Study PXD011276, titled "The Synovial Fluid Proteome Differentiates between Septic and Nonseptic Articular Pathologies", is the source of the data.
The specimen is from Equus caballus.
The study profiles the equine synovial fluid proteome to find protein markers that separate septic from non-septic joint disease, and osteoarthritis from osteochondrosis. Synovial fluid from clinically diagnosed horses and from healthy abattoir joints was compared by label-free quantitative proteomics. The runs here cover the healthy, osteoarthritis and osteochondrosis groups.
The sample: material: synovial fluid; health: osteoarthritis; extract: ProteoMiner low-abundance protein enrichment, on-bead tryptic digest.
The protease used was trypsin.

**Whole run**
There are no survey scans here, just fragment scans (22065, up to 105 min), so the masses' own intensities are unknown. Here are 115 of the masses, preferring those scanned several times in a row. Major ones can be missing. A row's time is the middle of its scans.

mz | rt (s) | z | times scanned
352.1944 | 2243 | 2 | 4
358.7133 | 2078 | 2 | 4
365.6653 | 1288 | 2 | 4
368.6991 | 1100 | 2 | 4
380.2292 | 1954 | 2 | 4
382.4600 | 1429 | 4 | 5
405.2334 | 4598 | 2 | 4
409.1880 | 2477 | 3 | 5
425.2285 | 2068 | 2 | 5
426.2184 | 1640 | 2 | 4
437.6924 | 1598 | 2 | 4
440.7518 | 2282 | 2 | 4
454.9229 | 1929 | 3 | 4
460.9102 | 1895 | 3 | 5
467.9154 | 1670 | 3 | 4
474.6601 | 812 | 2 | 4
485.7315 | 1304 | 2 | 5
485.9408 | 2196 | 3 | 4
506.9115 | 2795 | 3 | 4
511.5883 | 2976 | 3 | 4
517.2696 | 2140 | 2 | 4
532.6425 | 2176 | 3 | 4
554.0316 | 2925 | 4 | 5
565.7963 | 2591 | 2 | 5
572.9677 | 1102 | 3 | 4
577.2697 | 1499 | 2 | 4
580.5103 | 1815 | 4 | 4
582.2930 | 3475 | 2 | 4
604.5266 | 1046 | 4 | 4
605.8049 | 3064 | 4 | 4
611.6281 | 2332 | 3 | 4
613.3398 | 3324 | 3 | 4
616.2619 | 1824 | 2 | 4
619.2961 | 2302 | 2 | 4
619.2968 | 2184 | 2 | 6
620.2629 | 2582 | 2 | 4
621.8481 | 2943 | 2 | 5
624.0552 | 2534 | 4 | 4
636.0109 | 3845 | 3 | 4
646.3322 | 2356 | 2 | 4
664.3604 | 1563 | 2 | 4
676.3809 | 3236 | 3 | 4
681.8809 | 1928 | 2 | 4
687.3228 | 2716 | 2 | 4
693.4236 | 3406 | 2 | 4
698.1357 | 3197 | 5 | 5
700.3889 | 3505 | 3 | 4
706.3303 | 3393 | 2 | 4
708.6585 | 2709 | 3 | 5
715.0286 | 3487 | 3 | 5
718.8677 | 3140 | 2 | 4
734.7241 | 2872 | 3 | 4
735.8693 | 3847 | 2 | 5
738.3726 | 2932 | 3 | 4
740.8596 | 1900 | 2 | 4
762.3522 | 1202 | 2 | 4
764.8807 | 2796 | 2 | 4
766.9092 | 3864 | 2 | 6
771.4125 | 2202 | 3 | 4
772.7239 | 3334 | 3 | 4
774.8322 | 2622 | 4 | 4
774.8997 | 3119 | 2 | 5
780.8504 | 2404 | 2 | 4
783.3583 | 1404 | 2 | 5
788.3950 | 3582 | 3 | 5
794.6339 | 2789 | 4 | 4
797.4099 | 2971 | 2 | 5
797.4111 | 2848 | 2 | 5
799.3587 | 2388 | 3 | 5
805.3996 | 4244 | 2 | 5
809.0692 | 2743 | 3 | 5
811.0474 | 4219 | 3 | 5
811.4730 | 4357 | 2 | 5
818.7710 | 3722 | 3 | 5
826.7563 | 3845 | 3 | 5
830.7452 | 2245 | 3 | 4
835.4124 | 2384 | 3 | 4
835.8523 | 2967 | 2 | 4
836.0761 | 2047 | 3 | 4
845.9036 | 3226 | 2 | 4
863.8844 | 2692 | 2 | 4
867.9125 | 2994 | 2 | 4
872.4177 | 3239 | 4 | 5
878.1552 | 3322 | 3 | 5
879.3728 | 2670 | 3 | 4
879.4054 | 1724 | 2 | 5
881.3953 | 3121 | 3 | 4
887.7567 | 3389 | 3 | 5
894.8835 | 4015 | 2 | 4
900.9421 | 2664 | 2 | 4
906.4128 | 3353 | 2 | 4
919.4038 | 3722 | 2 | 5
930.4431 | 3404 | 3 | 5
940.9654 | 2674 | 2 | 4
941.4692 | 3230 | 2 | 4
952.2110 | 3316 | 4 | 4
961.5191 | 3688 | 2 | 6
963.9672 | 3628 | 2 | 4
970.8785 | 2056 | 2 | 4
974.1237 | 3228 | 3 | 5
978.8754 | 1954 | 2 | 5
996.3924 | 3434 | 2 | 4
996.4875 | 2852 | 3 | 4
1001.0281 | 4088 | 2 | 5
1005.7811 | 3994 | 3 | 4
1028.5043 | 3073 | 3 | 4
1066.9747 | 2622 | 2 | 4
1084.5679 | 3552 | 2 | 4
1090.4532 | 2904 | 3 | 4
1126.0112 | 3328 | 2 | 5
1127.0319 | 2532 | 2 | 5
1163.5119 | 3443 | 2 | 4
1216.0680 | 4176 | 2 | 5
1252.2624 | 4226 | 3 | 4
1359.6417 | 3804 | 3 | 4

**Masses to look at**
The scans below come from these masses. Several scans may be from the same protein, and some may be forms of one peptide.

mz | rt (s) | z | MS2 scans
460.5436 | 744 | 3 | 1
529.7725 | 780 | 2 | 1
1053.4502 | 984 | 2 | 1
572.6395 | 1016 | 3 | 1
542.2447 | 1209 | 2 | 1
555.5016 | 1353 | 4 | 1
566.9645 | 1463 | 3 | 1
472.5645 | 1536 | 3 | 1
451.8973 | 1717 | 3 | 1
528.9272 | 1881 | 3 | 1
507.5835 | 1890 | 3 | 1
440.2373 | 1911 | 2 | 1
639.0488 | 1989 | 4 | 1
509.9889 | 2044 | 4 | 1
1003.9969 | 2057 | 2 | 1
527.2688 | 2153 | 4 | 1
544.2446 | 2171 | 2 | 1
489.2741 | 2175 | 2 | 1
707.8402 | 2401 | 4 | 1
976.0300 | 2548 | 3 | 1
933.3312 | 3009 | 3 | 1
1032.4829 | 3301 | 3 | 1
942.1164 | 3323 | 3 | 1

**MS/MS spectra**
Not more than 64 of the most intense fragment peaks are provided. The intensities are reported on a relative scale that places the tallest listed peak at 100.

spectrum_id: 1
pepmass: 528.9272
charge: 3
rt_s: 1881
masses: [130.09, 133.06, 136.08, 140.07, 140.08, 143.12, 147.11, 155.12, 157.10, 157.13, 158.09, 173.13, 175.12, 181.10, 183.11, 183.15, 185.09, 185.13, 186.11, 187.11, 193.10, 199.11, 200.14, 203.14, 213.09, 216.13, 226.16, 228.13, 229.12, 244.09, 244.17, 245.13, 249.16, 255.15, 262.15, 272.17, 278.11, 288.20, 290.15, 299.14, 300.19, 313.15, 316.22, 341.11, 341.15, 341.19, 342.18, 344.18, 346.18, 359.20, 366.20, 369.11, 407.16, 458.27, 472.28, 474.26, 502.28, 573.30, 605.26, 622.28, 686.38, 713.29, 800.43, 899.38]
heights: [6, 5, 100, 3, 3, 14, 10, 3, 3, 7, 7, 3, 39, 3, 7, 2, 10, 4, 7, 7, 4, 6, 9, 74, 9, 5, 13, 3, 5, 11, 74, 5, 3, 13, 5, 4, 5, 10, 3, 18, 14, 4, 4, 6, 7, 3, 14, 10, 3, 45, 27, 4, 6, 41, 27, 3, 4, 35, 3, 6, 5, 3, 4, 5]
Ions assigned: 175.12: y1, 262.15: y2, 359.20: y3, 458.27: y4, 573.30: y5, 686.38: y6, 800.43: y7, 216.13: b2, 622.28: b5, 899.38: b7, 158.09: y1-NH3, 245.13: y2-NH3, 341.19: y3-H2O, 342.18: y3-NH3, 199.11: b2-NH3, 313.15: b3-H2O, 605.26: b5-NH3, 157.10: PS-CO internal, 185.09: PS internal, 200.14: NI-CO internal, 228.13: NI internal, 229.12: ID internal, 244.09: DQ internal, 278.11: YN internal, 407.16: DQY internal, 136.08: Y immonium
Proposed sequence: SKDQYYNIDVPSR
Certainty: 99%
Not ruled out: none in contention
From: SMB domain-containing protein (F6VTD3)

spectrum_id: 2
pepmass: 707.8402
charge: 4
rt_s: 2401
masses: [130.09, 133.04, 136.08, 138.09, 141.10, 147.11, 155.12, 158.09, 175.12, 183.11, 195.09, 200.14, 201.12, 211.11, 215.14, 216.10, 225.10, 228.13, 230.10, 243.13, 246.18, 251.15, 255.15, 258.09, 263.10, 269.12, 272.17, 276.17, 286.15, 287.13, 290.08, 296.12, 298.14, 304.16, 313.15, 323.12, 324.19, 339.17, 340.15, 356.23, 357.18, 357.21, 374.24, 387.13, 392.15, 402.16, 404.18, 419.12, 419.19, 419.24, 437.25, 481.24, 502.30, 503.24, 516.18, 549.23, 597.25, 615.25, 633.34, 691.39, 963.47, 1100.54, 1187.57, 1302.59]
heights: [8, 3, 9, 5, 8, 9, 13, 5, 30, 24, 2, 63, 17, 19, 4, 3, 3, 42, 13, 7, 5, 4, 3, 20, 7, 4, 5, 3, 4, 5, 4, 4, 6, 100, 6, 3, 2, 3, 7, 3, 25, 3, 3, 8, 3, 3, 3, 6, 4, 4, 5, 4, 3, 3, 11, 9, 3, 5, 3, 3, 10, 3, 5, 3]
Ions assigned: 147.11: y1, 246.18: y2, 374.24: y3, 502.30: y4, 633.34: y5, 963.47: y8, 1100.54: y9, 1187.57: y10, 1302.59: y11, 228.13: b2, 357.18: b3, 130.09: y1-NH3, 356.23: y3-H2O, 357.21: y3-NH3, 211.11: b2-NH3, 339.17: b3-H2O, 340.15: b3-NH3, 200.14: a2, 387.13: PC(cam)E internal, 419.12: C(cam)EE internal, 516.18: PC(cam)EE internal, 615.25: PC(cam)EEV internal, 133.04: C(cam) immonium
Proposed sequence: NLEVPC(cam)EEVSQKLDSHGC(cam)IMQQVK
Certainty: 90%
Not ruled out: none in contention
From: Alpha-2-macroglobulin (A2M, F6QAD8)

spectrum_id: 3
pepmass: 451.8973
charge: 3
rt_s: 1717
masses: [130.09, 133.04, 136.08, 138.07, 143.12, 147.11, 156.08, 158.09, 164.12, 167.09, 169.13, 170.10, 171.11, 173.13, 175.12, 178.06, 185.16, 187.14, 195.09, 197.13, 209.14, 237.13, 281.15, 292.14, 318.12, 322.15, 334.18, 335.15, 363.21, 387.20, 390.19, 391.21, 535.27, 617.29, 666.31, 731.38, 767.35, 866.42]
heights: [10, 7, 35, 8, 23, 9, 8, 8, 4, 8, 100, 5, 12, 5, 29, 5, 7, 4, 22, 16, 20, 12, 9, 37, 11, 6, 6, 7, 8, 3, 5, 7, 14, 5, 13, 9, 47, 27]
Ions assigned: 175.12: y1, 335.15: y2, 535.27: y4, 666.31: y5, 767.35: y6, 866.42: y7, 197.13: b2, 158.09: y1-NH3, 318.12: y2-NH3, 169.13: a2, 167.09: GH-CO internal, 195.09: GH internal, 209.14: HV-CO internal, 237.13: HV internal, 292.14: PGH internal, 391.21: VPGH internal, 133.04: C(cam) immonium
Proposed sequence: PVPGHVTMSIC(cam)R
Certainty: 99%
Not ruled out: none in contention
From: Alpha-2-macroglobulin (A2M, F6QAD8)

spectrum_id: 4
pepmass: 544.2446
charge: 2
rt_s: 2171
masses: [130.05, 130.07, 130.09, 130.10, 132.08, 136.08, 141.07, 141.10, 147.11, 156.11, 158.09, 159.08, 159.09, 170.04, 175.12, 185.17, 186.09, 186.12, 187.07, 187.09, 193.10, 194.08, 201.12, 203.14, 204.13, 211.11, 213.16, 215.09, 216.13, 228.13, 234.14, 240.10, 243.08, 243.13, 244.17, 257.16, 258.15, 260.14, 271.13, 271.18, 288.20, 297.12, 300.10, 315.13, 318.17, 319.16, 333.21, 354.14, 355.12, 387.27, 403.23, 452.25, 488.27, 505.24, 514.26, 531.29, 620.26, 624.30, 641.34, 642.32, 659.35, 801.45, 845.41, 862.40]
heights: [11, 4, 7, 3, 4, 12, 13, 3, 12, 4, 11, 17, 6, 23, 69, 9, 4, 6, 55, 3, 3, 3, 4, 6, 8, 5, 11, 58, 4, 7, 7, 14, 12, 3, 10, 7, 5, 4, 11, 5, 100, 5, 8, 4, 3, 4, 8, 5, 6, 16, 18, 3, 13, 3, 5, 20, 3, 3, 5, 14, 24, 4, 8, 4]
Ions assigned: 175.12: y1, 288.20: y2, 403.23: y3, 531.29: y4, 659.35: y5, 845.41: y7, 243.08: b2, 300.10: b3, 158.09: y1-NH3, 271.18: y2-NH3, 514.26: y4-NH3, 641.34: y5-H2O, 642.32: y5-NH3, 215.09: a2, 159.08: GE-CO internal, 187.07: GE internal, 297.12: GEQ-H2O internal, 315.13: GEQ internal
Proposed sequence: C(pyrocam)VGEQQDIR
Certainty: 75%
Not ruled out: none in contention
From: Complement factor properdin (CFP, F6SP74), if the peptide is right

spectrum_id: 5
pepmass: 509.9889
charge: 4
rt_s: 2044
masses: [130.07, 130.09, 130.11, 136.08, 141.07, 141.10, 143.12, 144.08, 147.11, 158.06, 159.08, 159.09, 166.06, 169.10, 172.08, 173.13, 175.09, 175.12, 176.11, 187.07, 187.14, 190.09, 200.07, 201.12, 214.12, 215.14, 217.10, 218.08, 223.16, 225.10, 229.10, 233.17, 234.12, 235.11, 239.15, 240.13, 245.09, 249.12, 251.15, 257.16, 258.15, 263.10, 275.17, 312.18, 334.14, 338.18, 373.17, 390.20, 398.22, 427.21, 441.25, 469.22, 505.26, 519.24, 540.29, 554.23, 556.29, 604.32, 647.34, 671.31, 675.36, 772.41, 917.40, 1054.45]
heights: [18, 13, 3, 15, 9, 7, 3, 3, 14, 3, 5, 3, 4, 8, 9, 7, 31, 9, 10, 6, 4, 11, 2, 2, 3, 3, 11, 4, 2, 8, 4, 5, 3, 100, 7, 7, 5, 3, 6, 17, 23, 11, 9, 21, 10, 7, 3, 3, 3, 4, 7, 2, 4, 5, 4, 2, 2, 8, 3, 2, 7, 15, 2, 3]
Ions assigned: 147.11: y1, 275.17: y2, 390.20: y3, 519.24: y4, 647.34: y5, 263.10: b2, 334.14: b3, 130.09: y1-NH3, 257.16: y2-H2O, 258.15: y2-NH3, 373.17: y3-NH3, 245.09: b2-H2O, 235.11: a2, 338.18: IHS internal, 398.22: FIH internal
Proposed sequence: DFADFIHSSNQQKEDQK
Certainty: 90%
Not ruled out: none in contention
From: Alpha-2-macroglobulin (A2M, F6QAD8)

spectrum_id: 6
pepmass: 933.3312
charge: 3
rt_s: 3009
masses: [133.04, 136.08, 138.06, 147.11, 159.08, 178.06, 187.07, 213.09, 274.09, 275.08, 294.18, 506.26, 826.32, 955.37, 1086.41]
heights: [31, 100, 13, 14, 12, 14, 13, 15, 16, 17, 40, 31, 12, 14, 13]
Ions assigned: 147.11: y1, 294.18: y2, 506.26: y4, 826.32: y6, 955.37: y7, 1086.41: y8, 187.07: b2, 159.08: a2, 213.09: PD internal, 275.08: C(cam)N internal, 133.04: C(cam) immonium, 136.08: Y immonium
Proposed sequence: DATC(cam)NC(cam)DFNC(cam)QYYMEC(cam)C(cam)PDFK
Certainty: 90%
Not ruled out: none in contention
From: SMB domain-containing protein (F6VTD3)

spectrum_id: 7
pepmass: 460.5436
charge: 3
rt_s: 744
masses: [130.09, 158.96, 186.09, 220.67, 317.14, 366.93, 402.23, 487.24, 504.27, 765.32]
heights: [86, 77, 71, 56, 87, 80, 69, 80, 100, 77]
Ions assigned: 765.32: y7, 317.14: b2, 487.24: b4, 130.09: y1-NH3, 402.23: a3, 186.09: GQ internal
Proposed sequence: RC(cam)IGQGGQC(cam)SEK
Certainty: 90%
Not ruled out: none in contention
From: Complement factor properdin (CFP, F6SP74)

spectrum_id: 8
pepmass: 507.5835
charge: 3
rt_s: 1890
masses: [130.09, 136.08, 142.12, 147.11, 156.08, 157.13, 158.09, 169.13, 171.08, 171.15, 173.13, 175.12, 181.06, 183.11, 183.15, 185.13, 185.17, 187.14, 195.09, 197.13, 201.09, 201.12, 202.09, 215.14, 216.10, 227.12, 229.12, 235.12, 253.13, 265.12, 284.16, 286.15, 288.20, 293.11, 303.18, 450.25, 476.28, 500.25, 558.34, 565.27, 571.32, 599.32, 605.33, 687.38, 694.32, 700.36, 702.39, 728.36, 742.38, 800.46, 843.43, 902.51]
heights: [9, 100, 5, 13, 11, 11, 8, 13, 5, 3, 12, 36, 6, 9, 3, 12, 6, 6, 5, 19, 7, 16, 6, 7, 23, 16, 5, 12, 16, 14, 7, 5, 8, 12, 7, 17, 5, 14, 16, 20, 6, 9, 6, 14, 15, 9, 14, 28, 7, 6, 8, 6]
Ions assigned: 175.12: y1, 303.18: y2, 450.25: y3, 565.27: y4, 694.32: y5, 229.12: b2, 500.25: b4, 599.32: b5, 728.36: b6, 158.09: y1-NH3, 286.15: y2-NH3, 201.12: a2, 571.32: a5, 700.36: a6
Proposed sequence: LDRDVEVEDFQR
Certainty: 99%
Not ruled out: none in contention
From: Laminin subunit alpha-4 (LAMA4, F6ZDJ2)
Probable second peptide in the scan: YEALVVTHESTIR, charge 3, m/z 506.60; its peaks: 288.20: y2, 293.11: b2, 476.28: y4, 605.33: y5, 742.38: y6, 843.43: y7

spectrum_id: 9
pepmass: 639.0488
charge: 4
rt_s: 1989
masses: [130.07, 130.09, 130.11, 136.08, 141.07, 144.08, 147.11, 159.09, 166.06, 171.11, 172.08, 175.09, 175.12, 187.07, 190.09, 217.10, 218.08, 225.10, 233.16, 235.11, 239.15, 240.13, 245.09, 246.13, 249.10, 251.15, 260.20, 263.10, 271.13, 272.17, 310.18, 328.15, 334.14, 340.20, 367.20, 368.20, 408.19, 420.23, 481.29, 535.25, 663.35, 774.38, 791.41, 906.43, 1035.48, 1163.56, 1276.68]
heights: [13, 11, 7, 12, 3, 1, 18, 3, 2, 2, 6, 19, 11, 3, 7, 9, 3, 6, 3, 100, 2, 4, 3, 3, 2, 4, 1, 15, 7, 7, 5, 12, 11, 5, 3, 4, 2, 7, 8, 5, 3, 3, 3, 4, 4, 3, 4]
Relative to scan 5, this peptide measures about 516.24 Da heavier. Shared peaks include that scan's b2, b3 and y1. Shifted by that mass: scan 5's y2 to 791.41 (y6 here), y3 to 906.43 (y7 here), y4 to 1035.48 (y8 here), y5 to 1163.56 (y9 here).
Ions assigned: 147.11: y1, 260.20: y2, 420.23: y3, 535.25: y4, 663.35: y5, 791.41: y6, 906.43: y7, 1035.48: y8, 1163.56: y9, 263.10: b2, 334.14: b3, 130.09: y1-NH3, 774.38: y6-NH3, 245.09: b2-H2O, 235.11: a2, 187.07: AD internal, 225.10: HS internal, 251.15: IH internal
Proposed sequence: DFADFIHSSNQQKEDQKDC(cam)IK
Certainty: 99%
Not ruled out: none in contention
From: Alpha-2-macroglobulin (A2M, F6QAD8)

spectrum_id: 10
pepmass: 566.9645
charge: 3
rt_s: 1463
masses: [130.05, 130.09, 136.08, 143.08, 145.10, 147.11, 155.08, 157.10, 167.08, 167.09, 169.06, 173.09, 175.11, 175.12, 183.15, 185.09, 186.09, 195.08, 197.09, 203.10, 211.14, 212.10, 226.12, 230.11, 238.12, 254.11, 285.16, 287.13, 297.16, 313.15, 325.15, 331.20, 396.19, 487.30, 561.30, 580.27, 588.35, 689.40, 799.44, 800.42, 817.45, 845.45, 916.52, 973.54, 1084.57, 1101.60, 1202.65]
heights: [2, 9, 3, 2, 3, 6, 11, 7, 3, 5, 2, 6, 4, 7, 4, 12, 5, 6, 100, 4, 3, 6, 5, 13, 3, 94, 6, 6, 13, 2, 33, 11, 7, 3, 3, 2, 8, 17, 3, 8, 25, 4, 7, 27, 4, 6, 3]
Ions assigned: 147.11: y1, 331.20: y3, 487.30: y4, 588.35: y5, 689.40: y6, 817.45: y7, 916.52: y8, 973.54: y9, 1101.60: y10, 1202.65: y11, 197.09: b2, 254.11: b3, 325.15: b4, 396.19: b5, 130.09: y1-NH3, 157.10: y3-H2O 2+, 799.44: y7-H2O, 800.42: y7-NH3, 1084.57: y10-NH3, 580.27: b7-H2O, 226.12: a3, 297.16: a4, 143.08: AA internal, 145.10: AT-CO internal, 155.08: AT-H2O internal, 167.08: PS-H2O internal, 173.09: AT internal, 175.11: TT-CO internal, 185.09: PS internal, 186.09: QG internal, 203.10: TT internal, 212.10: TQ-H2O internal, 230.11: TQ internal, 285.16: QGV internal, 287.13: TQG internal
Proposed sequence: VN(-nh3)GAATTQGVQTTRPSK
Certainty: 75%
Not ruled out: none in contention
From: Immmunoglobulin lambda light chain variable region (IGL, A0A0A1E6G5), if the peptide is right

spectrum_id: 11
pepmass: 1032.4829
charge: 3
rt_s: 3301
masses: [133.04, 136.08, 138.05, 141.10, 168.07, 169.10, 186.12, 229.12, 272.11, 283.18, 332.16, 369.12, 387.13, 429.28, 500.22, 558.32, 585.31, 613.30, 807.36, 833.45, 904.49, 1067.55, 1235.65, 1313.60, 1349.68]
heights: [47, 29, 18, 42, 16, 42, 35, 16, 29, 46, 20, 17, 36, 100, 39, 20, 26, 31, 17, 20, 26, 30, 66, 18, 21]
Ions assigned: 429.28: y4, 558.32: y5, 833.45: y7, 904.49: y8, 1067.55: y9, 1235.65: y11, 1349.68: y12, 272.11: b2, 387.13: b3, 500.22: b4, 613.30: b5, 1313.60: b13, 369.12: b3-H2O, 585.31: a5, 141.10: PA-CO internal, 169.10: PA internal, 186.12: GK internal, 229.12: DL internal, 283.18: PGK internal, 332.16: PAY internal, 133.04: C(cam) immonium, 136.08: Y immonium
Proposed sequence: C(pyrocam)KDLLGGGVSVEDC(cam)C(cam)LNPAYAFQEPGKK
Certainty: 40%
Not ruled out: none in contention
From: Complement factor properdin (CFP, F6SP74), if the peptide is right

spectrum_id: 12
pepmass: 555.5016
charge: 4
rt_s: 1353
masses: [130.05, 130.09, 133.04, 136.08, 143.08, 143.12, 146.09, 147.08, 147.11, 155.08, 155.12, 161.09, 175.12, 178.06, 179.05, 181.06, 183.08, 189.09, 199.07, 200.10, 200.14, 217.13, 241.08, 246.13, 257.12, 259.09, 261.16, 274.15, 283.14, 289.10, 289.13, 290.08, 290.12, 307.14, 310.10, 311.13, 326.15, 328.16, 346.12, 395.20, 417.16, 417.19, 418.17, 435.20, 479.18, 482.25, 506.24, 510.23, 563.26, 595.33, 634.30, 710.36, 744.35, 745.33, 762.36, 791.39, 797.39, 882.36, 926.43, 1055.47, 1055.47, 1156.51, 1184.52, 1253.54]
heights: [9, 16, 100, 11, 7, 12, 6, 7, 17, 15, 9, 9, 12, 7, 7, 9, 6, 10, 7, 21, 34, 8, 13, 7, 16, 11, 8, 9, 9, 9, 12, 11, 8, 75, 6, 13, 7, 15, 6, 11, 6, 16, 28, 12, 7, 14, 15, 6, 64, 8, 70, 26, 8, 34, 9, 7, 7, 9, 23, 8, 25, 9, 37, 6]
Ions assigned: 147.11: y1, 435.20: y7 2+, 926.43: y8, 1055.47: y9, 346.12: b3, 417.16: b4, 130.09: y1-NH3, 147.08: y2-NH3 2+, 745.33: b7-H2O, 136.08: Y immonium
Proposed sequence: EDTASKMLNSSEGETQSNYK
Certainty: 65%
Not ruled out: none in contention
From: Microcephalin (MCPH1, F7AV33), if the peptide is right

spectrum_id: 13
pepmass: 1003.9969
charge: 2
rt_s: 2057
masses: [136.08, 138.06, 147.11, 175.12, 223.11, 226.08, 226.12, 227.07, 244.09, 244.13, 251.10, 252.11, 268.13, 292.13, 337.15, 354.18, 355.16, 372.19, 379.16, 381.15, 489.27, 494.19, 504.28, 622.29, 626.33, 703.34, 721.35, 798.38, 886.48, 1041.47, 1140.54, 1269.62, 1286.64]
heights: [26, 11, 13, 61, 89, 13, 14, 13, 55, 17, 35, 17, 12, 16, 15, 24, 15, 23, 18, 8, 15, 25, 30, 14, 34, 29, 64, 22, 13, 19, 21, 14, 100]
Ions assigned: 147.11: y1, 489.27: y4, 626.33: y5, 886.48: y7, 1286.64: y11, 251.10: b2, 379.16: b3, 494.19: b4, 622.29: b5, 721.35: b6, 1269.62: y11-NH3, 703.34: b6-H2O, 223.11: a2, 244.09: QD internal, 244.13: DK internal, 252.11: HN internal, 292.13: YQ internal, 372.19: QDK internal, 381.15: HNE internal, 136.08: Y immonium
Proposed sequence: SYQDKVPSTDFLHNEVK
Certainty: 99%
Not ruled out: none in contention
From: SMB domain-containing protein (F6VTD3)

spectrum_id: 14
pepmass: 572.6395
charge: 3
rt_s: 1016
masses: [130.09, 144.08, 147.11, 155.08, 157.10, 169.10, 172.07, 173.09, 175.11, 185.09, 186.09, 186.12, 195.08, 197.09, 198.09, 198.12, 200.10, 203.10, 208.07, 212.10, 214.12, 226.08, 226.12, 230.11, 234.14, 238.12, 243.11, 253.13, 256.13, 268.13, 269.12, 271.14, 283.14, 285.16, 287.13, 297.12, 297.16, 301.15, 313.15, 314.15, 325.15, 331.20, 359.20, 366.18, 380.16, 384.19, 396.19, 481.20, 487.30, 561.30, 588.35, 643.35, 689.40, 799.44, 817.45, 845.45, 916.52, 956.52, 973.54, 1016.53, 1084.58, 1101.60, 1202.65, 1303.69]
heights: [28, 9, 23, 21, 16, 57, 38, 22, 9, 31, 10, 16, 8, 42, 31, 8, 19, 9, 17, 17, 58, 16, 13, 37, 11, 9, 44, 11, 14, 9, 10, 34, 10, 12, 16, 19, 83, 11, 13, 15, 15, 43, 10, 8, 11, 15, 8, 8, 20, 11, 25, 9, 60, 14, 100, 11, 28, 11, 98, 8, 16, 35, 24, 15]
Ions assigned: 147.11: y1, 234.14: y2, 331.20: y3, 487.30: y4, 588.35: y5, 689.40: y6, 817.45: y7, 916.52: y8, 973.54: y9, 1101.60: y10, 1202.65: y11, 1303.69: y12, 214.12: b2, 271.14: b3, 130.09: y1-NH3, 157.10: y3-H2O 2+, 799.44: y7-H2O, 956.52: y9-NH3, 1084.58: y10-NH3, 643.35: y12-H2O 2+, 197.09: b2-NH3, 253.13: b3-H2O, 325.15: b4-NH3, 396.19: b5-NH3, 186.12: a2, 144.08: NG-CO internal, 155.08: AT-H2O internal, 172.07: NG internal, 173.09: AT internal, 175.11: TT-CO internal, 185.09: PS internal, 186.09: QG internal, 200.10: GAA internal, 203.10: TT internal, 212.10: TQ-H2O internal, 230.11: TQ internal, 243.11: NGA internal, 269.12: TQG-H2O internal, 285.16: QGV internal, 287.13: TQG internal, 301.15: GAAT internal, 314.15: NGAA internal, 359.20: TTR internal
Proposed sequence: VNGAATTQGVQTTRPSK
Certainty: 99%
Not ruled out: none in contention
From: Immmunoglobulin lambda light chain variable region (IGL, A0A0A1E6G5)

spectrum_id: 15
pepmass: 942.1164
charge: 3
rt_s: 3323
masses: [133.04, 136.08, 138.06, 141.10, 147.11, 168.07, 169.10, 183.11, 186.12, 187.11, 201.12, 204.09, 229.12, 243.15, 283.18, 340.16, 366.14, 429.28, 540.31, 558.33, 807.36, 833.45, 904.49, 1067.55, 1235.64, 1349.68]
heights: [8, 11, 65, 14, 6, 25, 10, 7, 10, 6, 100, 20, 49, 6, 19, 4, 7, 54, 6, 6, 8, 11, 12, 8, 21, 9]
Ions assigned: 147.11: y1, 429.28: y4, 558.33: y5, 833.45: y7, 904.49: y8, 1067.55: y9, 1235.64: y11, 1349.68: y12, 229.12: b2, 540.31: y5-H2O, 201.12: a2, 141.10: PA-CO internal, 169.10: PA internal, 186.12: GK internal, 187.11: VS internal, 283.18: PGK internal, 133.04: C(cam) immonium, 136.08: Y immonium
Proposed sequence: DLLGGGVSVEDC(cam)C(cam)LNPAYAFQEPGKK
Certainty: 90%
Not ruled out: none in contention
From: Complement factor properdin (CFP, F6SP74)

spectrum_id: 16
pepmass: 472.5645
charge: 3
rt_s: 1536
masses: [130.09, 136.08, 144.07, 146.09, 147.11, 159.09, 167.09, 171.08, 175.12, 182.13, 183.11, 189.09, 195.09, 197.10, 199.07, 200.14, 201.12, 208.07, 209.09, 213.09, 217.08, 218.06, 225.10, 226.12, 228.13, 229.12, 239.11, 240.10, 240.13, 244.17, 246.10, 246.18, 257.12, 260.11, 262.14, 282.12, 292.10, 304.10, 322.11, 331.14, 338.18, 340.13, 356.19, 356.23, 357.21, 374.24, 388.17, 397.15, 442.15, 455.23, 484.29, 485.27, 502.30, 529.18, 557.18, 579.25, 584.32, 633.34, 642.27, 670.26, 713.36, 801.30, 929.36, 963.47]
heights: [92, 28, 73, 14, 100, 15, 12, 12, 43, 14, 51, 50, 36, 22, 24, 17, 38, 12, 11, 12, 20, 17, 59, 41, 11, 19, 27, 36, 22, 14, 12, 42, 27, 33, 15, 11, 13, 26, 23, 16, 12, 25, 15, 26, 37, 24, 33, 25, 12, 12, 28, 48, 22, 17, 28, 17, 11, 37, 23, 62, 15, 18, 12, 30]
Relative to scan 2, the neutral mass is about 1412.66 Da lighter. Shared peaks include that scan's y1, y2, y3, y4, y5 and y8.
Ions assigned: 147.11: y1, 246.18: y2, 374.24: y3, 502.30: y4, 633.34: y5, 963.47: y8, 229.12: b2, 670.26: b6, 130.09: y1-NH3, 356.23: y3-H2O, 357.21: y3-NH3, 484.29: y4-H2O, 485.27: y4-NH3, 201.12: a2, 642.27: a6, 282.12: SHG internal, 322.11: DSH-H2O internal, 331.14: GC(cam)I internal, 340.13: DSH internal, 356.19: QQV internal, 388.17: MQQ internal, 397.15: DSHG internal, 442.15: SHGC(cam) internal
Proposed sequence: LDSHGC(cam)IMQQVK
Certainty: 99%
Not ruled out: none in contention
From: Alpha-2-macroglobulin (A2M, F6QAD8)

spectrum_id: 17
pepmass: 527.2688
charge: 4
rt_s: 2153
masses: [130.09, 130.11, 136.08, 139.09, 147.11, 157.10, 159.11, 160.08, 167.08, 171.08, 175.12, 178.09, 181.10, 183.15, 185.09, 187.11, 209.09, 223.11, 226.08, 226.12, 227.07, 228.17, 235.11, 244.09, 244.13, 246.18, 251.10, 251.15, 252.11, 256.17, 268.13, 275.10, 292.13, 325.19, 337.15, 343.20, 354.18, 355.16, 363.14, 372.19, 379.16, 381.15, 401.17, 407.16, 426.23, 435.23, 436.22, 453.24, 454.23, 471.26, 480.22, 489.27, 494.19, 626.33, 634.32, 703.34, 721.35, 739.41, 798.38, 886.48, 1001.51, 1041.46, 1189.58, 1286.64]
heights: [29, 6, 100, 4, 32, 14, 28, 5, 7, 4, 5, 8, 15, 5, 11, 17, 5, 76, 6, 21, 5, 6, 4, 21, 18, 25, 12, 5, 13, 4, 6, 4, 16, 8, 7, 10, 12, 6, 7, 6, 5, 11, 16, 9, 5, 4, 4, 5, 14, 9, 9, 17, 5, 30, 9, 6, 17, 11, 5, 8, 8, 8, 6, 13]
Against scan 13, this peptide measures about 99.07 Da heavier. The peaks in common include scan 13's y1, y4, y5, y7 and y11. Moved by the same mass: scan 13's b5 to 721.35 (b6 here).
Ions assigned: 147.11: y1, 246.18: y2, 489.27: y4, 626.33: y5, 739.41: y6, 886.48: y7, 1001.51: y8, 1189.58: y10, 1286.64: y11, 187.11: b2, 721.35: b6, 130.09: y1-NH3, 228.17: y2-H2O, 471.26: y4-H2O, 435.23: y7-NH3 2+, 703.34: b6-H2O, 159.11: a2, 157.10: PS-CO internal, 167.08: PS-H2O internal, 185.09: PS internal, 223.11: SY-CO internal, 244.09: QD internal, 244.13: DK internal, 251.10: SY internal, 251.15: LH internal, 252.11: HN internal, 292.13: YQ internal, 343.20: DKV internal, 363.14: HNE-H2O internal, 372.19: QDK internal, 379.16: SYQ internal, 381.15: HNE internal, 401.17: PSTD internal, 407.16: YQD internal, 480.22: HNEV internal, 494.19: SYQD internal, 136.08: Y immonium
Proposed sequence: VSYQDKVPSTDFLHNEVK
Certainty: 99%
Not ruled out: none in contention
From: SMB domain-containing protein (F6VTD3)

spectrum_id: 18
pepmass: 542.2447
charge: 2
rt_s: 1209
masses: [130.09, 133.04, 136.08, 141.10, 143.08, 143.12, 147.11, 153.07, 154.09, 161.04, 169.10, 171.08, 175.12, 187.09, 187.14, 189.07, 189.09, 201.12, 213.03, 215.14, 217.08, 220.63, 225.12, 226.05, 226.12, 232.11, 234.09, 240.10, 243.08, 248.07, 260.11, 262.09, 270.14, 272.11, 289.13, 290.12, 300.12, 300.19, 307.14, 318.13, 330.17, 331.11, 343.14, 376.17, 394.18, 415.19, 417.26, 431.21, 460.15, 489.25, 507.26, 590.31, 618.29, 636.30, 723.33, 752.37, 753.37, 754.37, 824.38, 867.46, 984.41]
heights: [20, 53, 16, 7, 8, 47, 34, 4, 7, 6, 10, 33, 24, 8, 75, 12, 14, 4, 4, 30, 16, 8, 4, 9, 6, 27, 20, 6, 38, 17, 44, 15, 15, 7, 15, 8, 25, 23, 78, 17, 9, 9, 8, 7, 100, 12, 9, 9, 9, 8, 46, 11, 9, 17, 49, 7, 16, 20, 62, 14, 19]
Ions assigned: 147.11: y1, 307.14: y2, 394.18: y3, 507.26: y4, 636.30: y5, 723.33: y6, 824.38: y7, 984.41: y8, 260.11: b2, 130.09: y1-NH3, 289.13: y2-H2O, 290.12: y2-NH3, 376.17: y3-H2O, 489.25: y4-H2O, 618.29: y5-H2O, 343.14: b3-H2O, 232.11: a2, 171.08: TS-H2O internal, 189.09: TS internal, 201.12: LS internal, 217.08: SE internal, 234.09: C(cam)T-CO internal, 248.07: SC(cam) internal, 262.09: C(cam)T internal, 300.12: TSE-H2O internal, 318.13: TSE internal, 330.17: SEL internal, 431.21: TSEL internal, 133.04: C(cam) immonium
Proposed sequence: VC(cam)TSELSC(cam)K
Certainty: 99%
Not ruled out: none in contention
From: SMB domain-containing protein (F6VTD3)

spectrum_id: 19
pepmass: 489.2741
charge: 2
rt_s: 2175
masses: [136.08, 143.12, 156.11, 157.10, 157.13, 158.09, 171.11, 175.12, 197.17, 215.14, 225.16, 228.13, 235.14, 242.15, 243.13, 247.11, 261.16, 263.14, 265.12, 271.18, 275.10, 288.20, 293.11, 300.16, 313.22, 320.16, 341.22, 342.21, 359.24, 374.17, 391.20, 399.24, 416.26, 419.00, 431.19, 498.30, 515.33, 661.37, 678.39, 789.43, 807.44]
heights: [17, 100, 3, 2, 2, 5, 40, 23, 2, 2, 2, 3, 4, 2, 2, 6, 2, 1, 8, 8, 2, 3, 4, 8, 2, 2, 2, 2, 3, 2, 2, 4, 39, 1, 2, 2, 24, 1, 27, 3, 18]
Ions assigned: 175.12: y1, 288.20: y2, 515.33: y4, 678.39: y5, 807.44: y6, 171.11: b2, 300.16: b3, 158.09: y1-NH3, 271.18: y2-NH3, 498.30: y4-NH3, 661.37: y5-NH3, 789.43: y6-H2O, 143.12: a2, 215.14: IE-CO internal, 228.13: NI internal, 243.13: IE internal, 265.12: EY-CO internal, 275.10: EY-H2O internal, 293.11: EY internal, 341.22: NII internal, 391.20: YNI internal, 136.08: Y immonium
Proposed sequence: GIEYNIIR
Certainty: 99%
Not ruled out: none in contention
From: Glucosylceramidase (GBA1, F6WDY8)

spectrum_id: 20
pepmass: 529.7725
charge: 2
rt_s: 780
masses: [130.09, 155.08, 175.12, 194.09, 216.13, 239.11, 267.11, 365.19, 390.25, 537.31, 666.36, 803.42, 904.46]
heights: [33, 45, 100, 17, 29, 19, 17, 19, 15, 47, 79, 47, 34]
Ions assigned: 175.12: y1, 390.25: y3, 537.31: y4, 666.36: y5, 803.42: y6, 904.46: y7, 155.08: b2, 216.13: SK internal, 239.11: TH internal, 267.11: HE internal
Proposed sequence: GPTHEFSKR
Certainty: 99%
Not ruled out: none in contention
From: Alpha-2-macroglobulin (A2M, F6QAD8)

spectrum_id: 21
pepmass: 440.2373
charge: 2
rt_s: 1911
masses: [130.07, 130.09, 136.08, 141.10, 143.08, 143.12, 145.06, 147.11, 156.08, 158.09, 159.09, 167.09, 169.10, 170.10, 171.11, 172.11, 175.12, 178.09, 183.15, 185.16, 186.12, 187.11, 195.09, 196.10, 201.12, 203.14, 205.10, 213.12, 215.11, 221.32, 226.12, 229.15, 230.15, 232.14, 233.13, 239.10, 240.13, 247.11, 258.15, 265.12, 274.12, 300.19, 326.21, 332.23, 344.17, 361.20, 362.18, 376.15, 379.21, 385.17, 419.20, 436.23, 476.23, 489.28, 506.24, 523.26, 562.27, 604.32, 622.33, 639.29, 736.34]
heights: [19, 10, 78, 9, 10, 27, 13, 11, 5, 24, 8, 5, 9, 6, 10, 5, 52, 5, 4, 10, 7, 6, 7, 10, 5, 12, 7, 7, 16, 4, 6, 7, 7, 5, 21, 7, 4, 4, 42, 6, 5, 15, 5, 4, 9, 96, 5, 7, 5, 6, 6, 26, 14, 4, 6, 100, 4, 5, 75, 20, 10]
Ions assigned: 175.12: y1, 232.14: y2, 379.21: y3, 436.23: y4, 523.26: y5, 622.33: y6, 145.06: b2, 258.15: b3, 158.09: y1-NH3, 215.11: y2-NH3, 361.20: y3-H2O, 362.18: y3-NH3, 419.20: y4-NH3, 506.24: y5-NH3, 604.32: y6-H2O, 240.13: b3-H2O, 230.15: a3, 143.12: GI-CO internal, 169.10: VS-H2O internal, 171.11: GI internal, 187.11: VS internal, 205.10: GF internal, 300.19: IVS internal
Proposed sequence: SGIVSGFGR
Certainty: 99%
Not ruled out: none in contention
From: Coagulation factor X (F10, F6TDH5)

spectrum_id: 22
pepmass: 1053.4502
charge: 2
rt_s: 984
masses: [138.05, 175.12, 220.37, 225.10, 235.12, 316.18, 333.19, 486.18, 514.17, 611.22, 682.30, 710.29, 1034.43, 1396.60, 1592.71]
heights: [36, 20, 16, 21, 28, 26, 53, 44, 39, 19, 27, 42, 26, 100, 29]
Ions assigned: 175.12: y1, 333.19: y3, 1034.43: y11, 1396.60: y14, 1592.71: y16, 514.17: b4, 611.22: b5, 710.29: b6, 486.18: a4, 682.30: a6, 235.12: HP internal
Proposed sequence: TC(cam)DHPVPQHGGPSC(cam)AGDASR
Certainty: 90%
Not ruled out: none in contention
From: Complement factor properdin (CFP, F6SP74)

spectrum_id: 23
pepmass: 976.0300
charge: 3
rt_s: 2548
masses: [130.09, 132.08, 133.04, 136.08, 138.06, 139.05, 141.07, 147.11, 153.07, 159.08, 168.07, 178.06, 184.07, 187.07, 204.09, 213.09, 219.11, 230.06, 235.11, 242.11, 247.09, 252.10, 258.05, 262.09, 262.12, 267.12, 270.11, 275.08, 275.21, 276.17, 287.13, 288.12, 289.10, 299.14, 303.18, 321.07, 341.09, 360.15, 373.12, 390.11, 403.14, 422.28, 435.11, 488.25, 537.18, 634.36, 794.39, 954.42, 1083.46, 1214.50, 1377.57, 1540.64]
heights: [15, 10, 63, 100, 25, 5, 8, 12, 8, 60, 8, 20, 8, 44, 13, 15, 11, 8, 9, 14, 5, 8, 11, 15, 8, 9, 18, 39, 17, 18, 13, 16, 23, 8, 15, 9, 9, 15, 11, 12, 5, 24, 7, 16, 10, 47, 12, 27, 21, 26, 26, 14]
Relative to scan 6, this peptide measures about 128.10 Da heavier. Recurring here: that scan's b2 and y1. Shifted by that mass: scan 6's y2 to 422.28 (y3 here), y4 to 634.36 (y5 here), y6 to 954.42 (y7 here), y7 to 1083.46 (y8 here), y8 to 1214.50 (y9 here).
Ions assigned: 147.11: y1, 275.21: y2, 422.28: y3, 634.36: y5, 794.39: y6, 954.42: y7, 1083.46: y8, 1214.50: y9, 1377.57: y10, 187.07: b2, 288.12: b3, 130.09: y1-NH3, 270.11: b3-H2O, 159.08: a2, 213.09: PD internal, 247.09: C(cam)N-CO internal, 262.09: TC(cam) internal, 262.12: FN internal, 275.08: C(cam)N internal, 276.17: FK internal, 289.10: C(cam)Q internal, 321.07: C(cam)C(cam) internal, 360.15: PDF internal, 373.12: C(cam)PD internal, 390.11: NC(cam)D internal, 403.14: NC(cam)Q internal, 435.11: C(cam)NC(cam) internal, 488.25: PDFK internal, 537.18: NC(cam)DF internal, 133.04: C(cam) immonium, 136.08: Y immonium
Proposed sequence: DATC(cam)NC(cam)DFNC(cam)QYYMEC(cam)C(cam)PDFKK
Certainty: 99%
Not ruled out: none in contention
From: SMB domain-containing protein (F6VTD3)

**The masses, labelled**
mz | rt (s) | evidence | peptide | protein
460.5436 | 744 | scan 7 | RC(cam)IGQGGQC(cam)SEK | CFP
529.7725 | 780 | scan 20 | GPTHEFSKR | A2M
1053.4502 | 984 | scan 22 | TC(cam)DHPVPQHGGPSC(cam)AGDASR | CFP
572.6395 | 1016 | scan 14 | VNGAATTQGVQTTRPSK | IGL
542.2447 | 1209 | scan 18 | VC(cam)TSELSC(cam)K | SMB domain-containing protein (F6VTD3)
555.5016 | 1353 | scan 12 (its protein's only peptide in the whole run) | EDTASKMLNSSEGETQSNYK (uncertain) | MCPH1, if the peptide is right (rests on one peptide)
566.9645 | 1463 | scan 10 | VN(-nh3)GAATTQGVQTTRPSK (uncertain) | IGL, if the peptide is right
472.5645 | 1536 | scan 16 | LDSHGC(cam)IMQQVK | A2M
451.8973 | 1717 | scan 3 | PVPGHVTMSIC(cam)R | A2M
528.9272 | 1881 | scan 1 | SKDQYYNIDVPSR | SMB domain-containing protein (F6VTD3)
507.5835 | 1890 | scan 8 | LDRDVEVEDFQR | LAMA4
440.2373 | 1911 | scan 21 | SGIVSGFGR | F10
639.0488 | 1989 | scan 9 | DFADFIHSSNQQKEDQKDC(cam)IK | A2M
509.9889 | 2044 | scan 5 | DFADFIHSSNQQKEDQK | A2M
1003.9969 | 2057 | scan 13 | SYQDKVPSTDFLHNEVK | SMB domain-containing protein (F6VTD3)
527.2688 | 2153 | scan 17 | VSYQDKVPSTDFLHNEVK | SMB domain-containing protein (F6VTD3)
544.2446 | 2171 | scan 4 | C(pyrocam)VGEQQDIR (uncertain) | CFP, if the peptide is right
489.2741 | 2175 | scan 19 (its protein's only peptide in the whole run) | GIEYNIIR | GBA1 (rests on one peptide)
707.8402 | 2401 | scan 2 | NLEVPC(cam)EEVSQKLDSHGC(cam)IMQQVK | A2M
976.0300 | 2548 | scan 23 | DATC(cam)NC(cam)DFNC(cam)QYYMEC(cam)C(cam)PDFKK | SMB domain-containing protein (F6VTD3)
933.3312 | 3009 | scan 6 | DATC(cam)NC(cam)DFNC(cam)QYYMEC(cam)C(cam)PDFK | SMB domain-containing protein (F6VTD3)
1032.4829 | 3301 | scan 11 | C(pyrocam)KDLLGGGVSVEDC(cam)C(cam)LNPAYAFQEPGKK (only a guess) | CFP, if the peptide is right
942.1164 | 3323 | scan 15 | DLLGGGVSVEDC(cam)C(cam)LNPAYAFQEPGKK | CFP

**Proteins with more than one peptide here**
- Scans 1, 6, 13, 17, 18 and 23: 6 peptides of SMB domain-containing protein (F6VTD3). These scans cover residues 41-71, 291-308 and 341-353 of its 374 residues.
- Scans 2, 3, 5, 9, 16 and 20: 6 peptides of Alpha-2-macroglobulin (A2M, F6QAD8). These scans cover residues 109-117, 259-270, 282-305 and 628-648 of its 1467 residues.
- Scans 7, 15 and 22: 3 peptides of Complement factor properdin (CFP, F6SP74). These scans cover residues 44-69, 102-113 and 282-301 of its 468 residues. Scans 4 and 11 may belong here too.